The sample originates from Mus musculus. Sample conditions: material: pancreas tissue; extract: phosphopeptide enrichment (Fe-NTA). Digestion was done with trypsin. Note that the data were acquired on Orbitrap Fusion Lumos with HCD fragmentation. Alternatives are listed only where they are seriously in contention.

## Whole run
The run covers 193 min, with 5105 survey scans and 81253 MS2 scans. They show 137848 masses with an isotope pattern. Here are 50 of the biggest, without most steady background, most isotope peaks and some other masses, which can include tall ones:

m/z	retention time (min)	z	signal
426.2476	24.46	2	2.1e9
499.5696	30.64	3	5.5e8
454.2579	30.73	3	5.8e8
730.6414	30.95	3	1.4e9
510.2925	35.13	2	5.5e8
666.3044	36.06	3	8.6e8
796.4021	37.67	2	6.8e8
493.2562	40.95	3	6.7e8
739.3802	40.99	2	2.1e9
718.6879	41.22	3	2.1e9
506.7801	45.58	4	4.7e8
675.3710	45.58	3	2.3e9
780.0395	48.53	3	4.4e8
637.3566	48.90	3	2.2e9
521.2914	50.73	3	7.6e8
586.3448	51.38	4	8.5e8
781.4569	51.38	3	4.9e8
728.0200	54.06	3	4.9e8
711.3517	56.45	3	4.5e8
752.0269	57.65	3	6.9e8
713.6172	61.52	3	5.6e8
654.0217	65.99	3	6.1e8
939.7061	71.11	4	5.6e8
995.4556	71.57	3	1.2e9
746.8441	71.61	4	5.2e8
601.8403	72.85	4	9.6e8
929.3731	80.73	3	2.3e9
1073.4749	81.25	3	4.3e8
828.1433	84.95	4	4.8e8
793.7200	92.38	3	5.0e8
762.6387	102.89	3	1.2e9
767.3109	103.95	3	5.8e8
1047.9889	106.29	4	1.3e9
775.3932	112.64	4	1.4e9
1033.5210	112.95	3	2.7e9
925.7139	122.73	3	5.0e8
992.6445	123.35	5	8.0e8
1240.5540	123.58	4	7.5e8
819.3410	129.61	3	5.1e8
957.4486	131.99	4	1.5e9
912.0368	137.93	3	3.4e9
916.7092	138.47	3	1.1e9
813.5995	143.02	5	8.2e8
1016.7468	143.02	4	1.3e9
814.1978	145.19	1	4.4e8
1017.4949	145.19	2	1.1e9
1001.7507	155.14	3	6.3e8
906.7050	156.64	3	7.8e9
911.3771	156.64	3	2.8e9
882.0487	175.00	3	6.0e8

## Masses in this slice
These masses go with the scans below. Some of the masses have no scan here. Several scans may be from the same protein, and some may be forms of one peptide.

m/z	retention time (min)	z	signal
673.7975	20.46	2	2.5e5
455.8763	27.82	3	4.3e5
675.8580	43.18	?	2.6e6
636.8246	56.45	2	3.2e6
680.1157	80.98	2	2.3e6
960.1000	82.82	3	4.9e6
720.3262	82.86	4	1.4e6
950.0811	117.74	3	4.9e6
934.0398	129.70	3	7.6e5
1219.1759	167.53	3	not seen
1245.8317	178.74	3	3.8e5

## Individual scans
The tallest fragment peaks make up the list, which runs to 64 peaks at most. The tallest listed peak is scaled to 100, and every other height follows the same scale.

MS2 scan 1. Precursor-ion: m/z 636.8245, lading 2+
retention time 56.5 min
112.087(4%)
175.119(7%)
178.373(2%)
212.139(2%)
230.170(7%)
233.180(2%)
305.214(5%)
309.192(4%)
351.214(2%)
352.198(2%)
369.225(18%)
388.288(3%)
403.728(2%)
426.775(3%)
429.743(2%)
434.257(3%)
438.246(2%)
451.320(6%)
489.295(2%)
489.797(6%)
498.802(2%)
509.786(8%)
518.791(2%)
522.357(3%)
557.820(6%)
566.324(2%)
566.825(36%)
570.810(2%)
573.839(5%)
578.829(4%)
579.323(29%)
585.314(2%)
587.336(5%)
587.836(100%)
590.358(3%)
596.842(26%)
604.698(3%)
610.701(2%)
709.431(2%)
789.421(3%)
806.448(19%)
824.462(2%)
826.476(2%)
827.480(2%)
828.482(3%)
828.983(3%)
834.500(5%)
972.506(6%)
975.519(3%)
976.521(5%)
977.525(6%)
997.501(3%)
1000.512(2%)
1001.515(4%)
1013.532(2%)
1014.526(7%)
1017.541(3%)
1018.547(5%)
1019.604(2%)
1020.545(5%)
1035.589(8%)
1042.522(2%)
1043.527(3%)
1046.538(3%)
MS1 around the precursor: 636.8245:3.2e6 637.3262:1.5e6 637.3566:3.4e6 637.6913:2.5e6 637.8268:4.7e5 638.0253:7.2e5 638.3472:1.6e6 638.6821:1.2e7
Putative peptide: [TMTpro]-ERFS[Phospho]PPR (98%)
Source protein: Serrate RNA effector molecule homolog (Srrt, Q99MR6)
Annotation: 112.087 (imm(R-17)), 175.119 (y1), 305.214 (intact tag), 351.214 (y3-18), 352.198 (y3-17), 369.225 (y3), 403.728 (b4-98(2+)), 434.257 (b1), 438.246 (y4-98), 585.314 (y5-98), 587.836 (precursor-98(2+)), 590.358 (b2), 709.431 (a3), 806.448 (b4-98)

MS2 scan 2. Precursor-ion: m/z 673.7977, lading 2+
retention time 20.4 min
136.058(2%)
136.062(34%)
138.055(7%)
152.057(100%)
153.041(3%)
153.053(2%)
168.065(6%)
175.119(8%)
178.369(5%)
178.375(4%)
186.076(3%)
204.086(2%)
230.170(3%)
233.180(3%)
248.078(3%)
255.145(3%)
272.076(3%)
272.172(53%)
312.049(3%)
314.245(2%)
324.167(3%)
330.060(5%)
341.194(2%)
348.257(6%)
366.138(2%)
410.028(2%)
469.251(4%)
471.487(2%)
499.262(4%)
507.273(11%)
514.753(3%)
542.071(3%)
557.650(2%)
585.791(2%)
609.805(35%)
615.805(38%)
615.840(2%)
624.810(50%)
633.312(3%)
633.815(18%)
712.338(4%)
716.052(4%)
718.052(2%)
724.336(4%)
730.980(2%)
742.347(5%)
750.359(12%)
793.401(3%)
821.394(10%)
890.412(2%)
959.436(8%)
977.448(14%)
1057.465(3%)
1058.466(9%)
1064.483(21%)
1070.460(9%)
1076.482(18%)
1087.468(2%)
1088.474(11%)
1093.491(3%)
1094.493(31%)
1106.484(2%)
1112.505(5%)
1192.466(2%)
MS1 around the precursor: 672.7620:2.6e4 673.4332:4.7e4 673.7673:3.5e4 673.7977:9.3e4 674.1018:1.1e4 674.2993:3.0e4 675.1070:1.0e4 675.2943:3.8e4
Putative peptide: [TMTpro]-SDNEASS[Phospho]PR (95%)
Source protein: Transcriptional repressor p66-beta (Gatad2b, Q8VHR5)
Annotation: 175.119 (y1), 255.145 (y2-17), 272.172 (y2), 341.194 (y3-98), 499.262 (y5-98), 507.273 (b2), 624.810 (precursor-98(2+)), 742.347 (y7-98), 750.359 (b4), 793.401 (a5), 821.394 (b5), 890.412 (b6-18), 977.448 (b7-98)

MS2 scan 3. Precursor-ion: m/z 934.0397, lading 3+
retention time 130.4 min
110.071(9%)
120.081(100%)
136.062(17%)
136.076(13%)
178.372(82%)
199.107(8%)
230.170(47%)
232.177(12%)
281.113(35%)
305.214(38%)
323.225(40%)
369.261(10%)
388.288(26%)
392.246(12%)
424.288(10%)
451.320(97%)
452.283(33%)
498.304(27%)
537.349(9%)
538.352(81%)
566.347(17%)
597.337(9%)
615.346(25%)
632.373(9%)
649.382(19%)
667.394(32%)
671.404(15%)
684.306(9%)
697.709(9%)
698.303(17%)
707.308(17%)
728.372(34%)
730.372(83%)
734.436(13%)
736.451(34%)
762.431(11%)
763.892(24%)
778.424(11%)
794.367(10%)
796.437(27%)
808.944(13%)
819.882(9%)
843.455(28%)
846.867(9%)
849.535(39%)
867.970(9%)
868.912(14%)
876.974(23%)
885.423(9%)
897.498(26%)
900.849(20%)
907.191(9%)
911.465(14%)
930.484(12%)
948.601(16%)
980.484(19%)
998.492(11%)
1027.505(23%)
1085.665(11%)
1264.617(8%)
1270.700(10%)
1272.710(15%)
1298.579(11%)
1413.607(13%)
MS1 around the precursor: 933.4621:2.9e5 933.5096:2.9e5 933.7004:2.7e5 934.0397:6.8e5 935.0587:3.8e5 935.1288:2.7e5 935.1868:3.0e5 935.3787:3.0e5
Putative peptide: [TMTpro]-FYDLSDS[Phospho]DS[Phospho]DLS[Phospho]DEESK[TMTpro] (40%); [TMTpro]-FYDLS[Phospho]DS[Phospho]DS[Phospho]DLSDEESK[TMTpro] (30%); [TMTpro]-FYDLS[Phospho]DSDS[Phospho]DLS[Phospho]DEESK[TMTpro] (10%); [TMTpro]-FYDLS[Phospho]DS[Phospho]DSDLS[Phospho]DEESK[TMTpro] (10%)
Source protein: ESF1 homolog (Esf1, Q3V1V3)
Annotation (first sequence): 120.081 (imm(F)), 136.076 (imm(Y)), 305.214 (intact tag), 424.288 (a1), 451.320 (y1), 452.283 (b1), 538.352 (y2), 597.337 (b2-18), 615.346 (b2), 649.382 (y3-18), 667.394 (y3), 730.372 (b3), 778.424 (y4-18), 796.437 (y4), 843.455 (b4), 911.465 (y5), 930.484 (b5), 980.484 (y6-98), 1027.505 (b6-18)

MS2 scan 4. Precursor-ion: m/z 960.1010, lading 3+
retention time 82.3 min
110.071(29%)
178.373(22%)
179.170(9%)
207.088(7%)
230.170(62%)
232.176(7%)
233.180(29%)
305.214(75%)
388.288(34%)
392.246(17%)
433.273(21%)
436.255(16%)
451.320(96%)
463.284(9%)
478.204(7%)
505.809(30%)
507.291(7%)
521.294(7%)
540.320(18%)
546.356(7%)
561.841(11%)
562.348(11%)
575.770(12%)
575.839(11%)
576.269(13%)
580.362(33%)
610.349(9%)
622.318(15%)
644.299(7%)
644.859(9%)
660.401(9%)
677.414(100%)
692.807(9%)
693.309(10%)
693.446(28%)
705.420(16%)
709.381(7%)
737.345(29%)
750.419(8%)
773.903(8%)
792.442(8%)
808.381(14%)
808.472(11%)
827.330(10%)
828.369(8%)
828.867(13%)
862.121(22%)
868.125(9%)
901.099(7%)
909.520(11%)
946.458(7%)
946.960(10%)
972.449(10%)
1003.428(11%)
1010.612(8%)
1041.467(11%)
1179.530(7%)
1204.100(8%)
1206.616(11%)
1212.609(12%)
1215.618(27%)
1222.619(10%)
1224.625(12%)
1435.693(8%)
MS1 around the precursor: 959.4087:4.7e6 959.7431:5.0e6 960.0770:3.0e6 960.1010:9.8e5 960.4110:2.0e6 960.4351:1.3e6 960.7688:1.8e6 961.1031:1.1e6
Putative peptide: [TMTpro]-SAK[TMTpro]DS[Phospho]AS[Phospho]S[Phospho]EEETDLEK[TMTpro] (95%)
Source protein: ESF1 homolog (Esf1, Q3V1V3)
Annotation: 305.214 (intact tag), 392.246 (b1), 451.320 (y1), 463.284 (b2), 505.809 (b4(2+)), 540.320 (b5-98(2+)), 562.348 (y2-18), 575.839 (b6-98(2+)), 580.362 (y2), 693.446 (y3), 808.472 (y4), 909.520 (y5), 1010.612 (b4)

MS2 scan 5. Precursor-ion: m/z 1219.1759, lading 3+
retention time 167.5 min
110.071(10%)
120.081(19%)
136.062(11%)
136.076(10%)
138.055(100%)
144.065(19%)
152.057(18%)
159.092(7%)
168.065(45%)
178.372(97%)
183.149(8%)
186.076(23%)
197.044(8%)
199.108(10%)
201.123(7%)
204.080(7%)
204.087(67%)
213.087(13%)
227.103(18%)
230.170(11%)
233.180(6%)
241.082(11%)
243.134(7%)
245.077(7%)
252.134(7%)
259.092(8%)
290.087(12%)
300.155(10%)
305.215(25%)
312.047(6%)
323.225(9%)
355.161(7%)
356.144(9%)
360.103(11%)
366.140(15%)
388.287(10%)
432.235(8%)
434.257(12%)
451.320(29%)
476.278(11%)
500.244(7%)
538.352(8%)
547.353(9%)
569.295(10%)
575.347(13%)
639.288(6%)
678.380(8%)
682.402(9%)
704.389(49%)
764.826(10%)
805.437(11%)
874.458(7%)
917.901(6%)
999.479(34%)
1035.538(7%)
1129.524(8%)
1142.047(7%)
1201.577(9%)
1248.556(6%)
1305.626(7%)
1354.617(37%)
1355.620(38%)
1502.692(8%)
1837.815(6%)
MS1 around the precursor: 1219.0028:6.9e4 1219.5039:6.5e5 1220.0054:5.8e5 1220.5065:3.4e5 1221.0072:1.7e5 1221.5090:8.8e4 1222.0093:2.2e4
Putative peptide: [TMTpro]-GNVETS[Phospho]S[Phospho]EDEDDLADLFPEEPGFEHAWR (85%)
Source protein: ESF1 homolog (Esf1, Q3V1V3)
Annotation: 110.071 (imm(H)), 120.081 (imm(F)), 159.092 (imm(W)), 300.155 (int. DLA), 305.215 (intact tag), 356.144 (int. PEE), 360.103 (int. DED), 432.235 (y3), 476.278 (b2), 500.244 (y8(2+)), 547.353 (a3), 569.295 (y4), 575.347 (b3), 639.288 (int. PGFEHA), 704.389 (b4), 805.437 (b5), 874.458 (b6-98), 999.479 (y8), 1354.617 (y11), 1355.620 (y11 isotope)

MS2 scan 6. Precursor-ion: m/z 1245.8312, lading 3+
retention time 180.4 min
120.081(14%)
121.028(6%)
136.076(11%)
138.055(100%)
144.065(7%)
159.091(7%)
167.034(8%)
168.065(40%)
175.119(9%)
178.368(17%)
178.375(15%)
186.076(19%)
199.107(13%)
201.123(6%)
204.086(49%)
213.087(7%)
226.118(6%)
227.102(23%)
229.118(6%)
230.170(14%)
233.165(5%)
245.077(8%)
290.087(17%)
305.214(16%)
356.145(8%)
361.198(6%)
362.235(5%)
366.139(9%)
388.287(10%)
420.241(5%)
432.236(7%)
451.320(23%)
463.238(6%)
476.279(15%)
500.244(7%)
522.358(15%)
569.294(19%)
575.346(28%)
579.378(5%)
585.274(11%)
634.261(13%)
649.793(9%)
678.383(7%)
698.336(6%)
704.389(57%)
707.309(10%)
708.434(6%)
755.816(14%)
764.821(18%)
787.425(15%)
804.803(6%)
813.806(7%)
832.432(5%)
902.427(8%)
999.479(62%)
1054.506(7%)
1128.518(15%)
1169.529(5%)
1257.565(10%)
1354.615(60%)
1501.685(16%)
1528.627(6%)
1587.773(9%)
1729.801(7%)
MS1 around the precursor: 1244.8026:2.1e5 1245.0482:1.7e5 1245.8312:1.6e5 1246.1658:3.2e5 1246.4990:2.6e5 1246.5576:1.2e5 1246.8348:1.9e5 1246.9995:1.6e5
Against scan 5, this peptide measures about 79.97 Da heavier. Shared peaks include scan 5's b2, b3, b4, y3, y4, y8, y8(2+) and y11.
Putative peptide: [TMTpro]-GNVET[Phospho]S[Phospho]S[Phospho]EDEDDLADLFPEEPGFEHAWR (95%)
Source protein: ESF1 homolog (Esf1, Q3V1V3)
Annotation: 120.081 (imm(F)), 159.091 (imm(W)), 175.119 (y1), 305.214 (intact tag), 356.145 (int. PEE), 361.198 (y2), 362.235 (b1), 432.236 (y3), 476.279 (b2), 500.244 (y8(2+)), 569.294 (y4), 575.346 (b3), 698.336 (y5), 704.389 (b4), 787.425 (b5-98), 902.427 (y7), 999.479 (y8), 1128.518 (y9), 1257.565 (y10), 1354.615 (y11), 1501.685 (y12), 1729.801 (y14)

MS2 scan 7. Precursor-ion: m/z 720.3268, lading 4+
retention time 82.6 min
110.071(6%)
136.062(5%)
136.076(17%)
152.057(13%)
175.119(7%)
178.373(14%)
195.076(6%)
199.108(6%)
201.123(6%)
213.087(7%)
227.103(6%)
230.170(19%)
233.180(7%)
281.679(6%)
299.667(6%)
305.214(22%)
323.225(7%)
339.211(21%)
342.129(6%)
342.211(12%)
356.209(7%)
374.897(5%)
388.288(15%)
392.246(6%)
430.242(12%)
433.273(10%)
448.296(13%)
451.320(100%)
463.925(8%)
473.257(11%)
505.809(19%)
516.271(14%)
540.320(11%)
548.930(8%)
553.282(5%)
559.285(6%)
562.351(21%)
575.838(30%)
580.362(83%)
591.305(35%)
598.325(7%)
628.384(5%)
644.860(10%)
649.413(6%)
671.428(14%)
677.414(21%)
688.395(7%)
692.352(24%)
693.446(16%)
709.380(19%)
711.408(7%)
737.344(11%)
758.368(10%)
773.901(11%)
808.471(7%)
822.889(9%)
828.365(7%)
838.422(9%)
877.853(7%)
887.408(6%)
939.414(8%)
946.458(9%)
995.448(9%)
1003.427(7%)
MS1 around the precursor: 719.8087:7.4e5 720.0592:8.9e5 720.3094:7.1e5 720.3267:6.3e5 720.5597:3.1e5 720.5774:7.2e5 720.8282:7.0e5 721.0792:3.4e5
The same neutral mass as scan 4, in a different charge state and at about the same time. Recurring here: scan 4's b1, b4(2+), y1, y2, y3 and y4.
Putative peptide: [TMTpro]-SAK[TMTpro]DS[Phospho]AS[Phospho]S[Phospho]EEETDLEK[TMTpro] (60%); [TMTpro]-SAK[TMTpro]DS[Phospho]ASS[Phospho]EEET[Phospho]DLEK[TMTpro] (20%); [TMTpro]-SAK[TMTpro]DS[Phospho]AS[Phospho]SEEET[Phospho]DLEK[TMTpro] (20%)
Source protein: ESF1 homolog (Esf1, Q3V1V3)
Annotation (first sequence): 281.679 (y2-18(2+)), 305.214 (intact tag), 392.246 (b1), 448.296 (b3(2+)), 451.320 (y1), 505.809 (b4(2+)), 540.320 (b5-98(2+)), 562.351 (y2-18), 575.838 (b6-98(2+)), 580.362 (y2), 693.446 (y3), 808.471 (y4)

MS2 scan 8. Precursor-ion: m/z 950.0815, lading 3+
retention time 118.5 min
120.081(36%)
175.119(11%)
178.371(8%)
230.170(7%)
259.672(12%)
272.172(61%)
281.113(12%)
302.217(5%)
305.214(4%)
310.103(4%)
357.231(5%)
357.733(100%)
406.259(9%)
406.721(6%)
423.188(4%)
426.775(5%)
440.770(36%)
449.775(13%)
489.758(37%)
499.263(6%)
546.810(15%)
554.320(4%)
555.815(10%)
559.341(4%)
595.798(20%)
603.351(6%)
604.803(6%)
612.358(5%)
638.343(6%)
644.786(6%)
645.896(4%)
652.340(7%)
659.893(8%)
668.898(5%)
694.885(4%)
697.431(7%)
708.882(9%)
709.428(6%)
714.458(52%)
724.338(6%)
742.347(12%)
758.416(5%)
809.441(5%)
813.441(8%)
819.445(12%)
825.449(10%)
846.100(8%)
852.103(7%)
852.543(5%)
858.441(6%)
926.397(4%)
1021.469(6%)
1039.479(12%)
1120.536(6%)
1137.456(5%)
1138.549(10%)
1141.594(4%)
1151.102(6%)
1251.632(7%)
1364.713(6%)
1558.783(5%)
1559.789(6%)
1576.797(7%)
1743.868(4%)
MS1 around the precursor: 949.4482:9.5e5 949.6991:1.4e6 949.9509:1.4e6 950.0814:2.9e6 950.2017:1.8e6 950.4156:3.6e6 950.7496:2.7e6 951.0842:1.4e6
Putative peptide: [TMTpro]-GRLT[Phospho]PS[Phospho]PDIIVLS[Phospho]DNEASS[Phospho]PR (90%); [TMTpro]-GRLT[Phospho]PS[Phospho]PDIIVLS[Phospho]DNEAS[Phospho]SPR (5%)
Source protein: Transcriptional repressor p66-beta (Gatad2b, Q8VHR5)
Annotation (first sequence): 175.119 (y1), 259.672 (b2(2+)), 272.172 (y2), 305.214 (intact tag), 357.733 (b4-98(2+)), 406.259 (b5-98(2+)), 406.721 (b4(2+)), 489.758 (b6-98(2+)), 499.263 (y5-98), 595.798 (b8-98(2+)), 644.786 (b8(2+)), 652.340 (b9-98(2+)), 708.882 (b10-98(2+)), 714.458 (b4-98), 742.347 (y7-98), 758.416 (b11-98(2+)), 1137.456 (y10-98)

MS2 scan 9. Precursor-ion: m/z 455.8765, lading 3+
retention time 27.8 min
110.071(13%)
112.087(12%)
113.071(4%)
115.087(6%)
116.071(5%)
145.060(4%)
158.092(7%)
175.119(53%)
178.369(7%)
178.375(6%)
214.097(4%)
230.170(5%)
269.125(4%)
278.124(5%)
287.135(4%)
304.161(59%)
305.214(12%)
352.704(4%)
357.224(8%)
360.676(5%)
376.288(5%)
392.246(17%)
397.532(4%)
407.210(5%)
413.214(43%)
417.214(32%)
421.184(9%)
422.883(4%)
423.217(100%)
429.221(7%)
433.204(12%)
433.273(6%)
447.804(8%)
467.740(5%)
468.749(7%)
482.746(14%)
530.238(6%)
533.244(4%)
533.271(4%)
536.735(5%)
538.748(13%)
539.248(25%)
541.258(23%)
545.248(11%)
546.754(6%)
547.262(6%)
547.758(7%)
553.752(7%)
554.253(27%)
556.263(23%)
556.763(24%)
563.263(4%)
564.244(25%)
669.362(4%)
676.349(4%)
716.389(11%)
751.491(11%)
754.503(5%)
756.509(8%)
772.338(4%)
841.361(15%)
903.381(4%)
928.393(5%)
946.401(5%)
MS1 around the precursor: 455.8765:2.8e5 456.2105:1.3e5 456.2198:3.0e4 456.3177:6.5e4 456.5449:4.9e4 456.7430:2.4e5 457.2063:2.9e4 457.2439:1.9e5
Putative peptide: [TMTpro]-SSS[Phospho]RMEER (50%); [TMTpro]-SS[Phospho]SRMEER (40%)
Source protein: Transcriptional repressor p66-beta (Gatad2b, Q8VHR5)
Annotation (first sequence): 112.087 (imm(R-17)), 158.092 (y1-17), 175.119 (y1), 287.135 (y2-17), 304.161 (y2), 305.214 (intact tag), 352.704 (b4-98(2+)), 360.676 (y5(2+)), 392.246 (b1), 423.217 (precursor-98(3+)), 433.204 (y3), 482.746 (b6-98(2+)), 547.262 (b7-98(2+)), 547.758 (b7-98(2+) isotope), 564.244 (y4)

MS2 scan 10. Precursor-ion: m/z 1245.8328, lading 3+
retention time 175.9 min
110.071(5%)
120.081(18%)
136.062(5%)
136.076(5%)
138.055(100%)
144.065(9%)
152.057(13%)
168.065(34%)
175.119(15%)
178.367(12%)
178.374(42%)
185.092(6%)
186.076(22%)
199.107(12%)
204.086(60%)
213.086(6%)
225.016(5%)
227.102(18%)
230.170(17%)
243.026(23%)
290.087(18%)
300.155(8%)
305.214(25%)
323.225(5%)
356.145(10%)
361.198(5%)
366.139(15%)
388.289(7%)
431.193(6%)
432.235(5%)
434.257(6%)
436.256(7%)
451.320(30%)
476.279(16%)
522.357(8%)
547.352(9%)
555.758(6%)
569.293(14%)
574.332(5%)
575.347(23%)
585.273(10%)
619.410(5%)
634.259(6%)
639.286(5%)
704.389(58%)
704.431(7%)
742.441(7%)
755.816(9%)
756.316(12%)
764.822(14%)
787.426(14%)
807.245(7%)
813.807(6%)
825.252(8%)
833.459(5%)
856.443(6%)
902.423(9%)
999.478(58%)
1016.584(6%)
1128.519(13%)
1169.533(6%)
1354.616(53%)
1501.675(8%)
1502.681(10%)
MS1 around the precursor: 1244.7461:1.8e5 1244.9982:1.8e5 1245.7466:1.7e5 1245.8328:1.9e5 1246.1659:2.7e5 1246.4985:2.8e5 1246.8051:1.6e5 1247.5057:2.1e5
Same precursor as scan 6, but 4 min earlier. The peaks in common include scan 6's y2, y3, y4, y7, y8, y9, y11 and y12.
Putative peptide: [TMTpro]-GNVET[Phospho]S[Phospho]S[Phospho]EDEDDLADLFPEEPGFEHAWR (85%)
Source protein: ESF1 homolog (Esf1, Q3V1V3)
Annotation: 110.071 (imm(H)), 120.081 (imm(F)), 175.119 (y1), 300.155 (int. DLA), 305.214 (intact tag), 356.145 (int. PEE), 361.198 (y2), 431.193 (int. EPGF), 432.235 (y3), 476.279 (b2), 547.352 (a3), 555.758 (y9-18(2+)), 569.293 (y4), 575.347 (b3), 639.286 (int. PGFEHA), 704.389 (b4), 787.426 (b5-98), 902.423 (y7), 999.478 (y8), 1128.519 (y9), 1354.616 (y11), 1501.675 (y12), 1502.681 (y12 isotope)

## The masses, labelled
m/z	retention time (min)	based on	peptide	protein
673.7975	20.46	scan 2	[TMTpro]-SDNEASS[Phospho]PR	Gatad2b
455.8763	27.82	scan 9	[TMTpro]-SSS[Phospho]RMEER (site uncertain)	Gatad2b
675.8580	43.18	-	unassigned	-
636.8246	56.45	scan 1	[TMTpro]-ERFS[Phospho]PPR	Srrt
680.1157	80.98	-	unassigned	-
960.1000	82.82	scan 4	[TMTpro]-SAK[TMTpro]DS[Phospho]AS[Phospho]S[Phospho]EEETDLEK[TMTpro]	Esf1
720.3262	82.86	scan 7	[TMTpro]-SAK[TMTpro]DS[Phospho]AS[Phospho]S[Phospho]EEETDLEK[TMTpro] (site uncertain)	Esf1
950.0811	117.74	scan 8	[TMTpro]-GRLT[Phospho]PS[Phospho]PDIIVLS[Phospho]DNEASS[Phospho]PR (site uncertain)	Gatad2b
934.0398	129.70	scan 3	[TMTpro]-FYDLSDS[Phospho]DS[Phospho]DLS[Phospho]DEESK[TMTpro] (site uncertain)	Esf1
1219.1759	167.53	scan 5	[TMTpro]-GNVETS[Phospho]S[Phospho]EDEDDLADLFPEEPGFEHAWR	Esf1
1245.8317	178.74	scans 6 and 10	[TMTpro]-GNVET[Phospho]S[Phospho]S[Phospho]EDEDDLADLFPEEPGFEHAWR	Esf1

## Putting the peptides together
- Scans 2, 8 and 9: 3 peptides of Transcriptional repressor p66-beta (Gatad2b, Q8VHR5). These scans cover residues 118-146 of its 594 residues.
- Scans 3, 4, 5, 6, 7 and 10: 3 peptides of ESF1 homolog (Esf1, Q3V1V3). These scans cover residues 71-87, 301-328 and 682-697 of its 845 residues.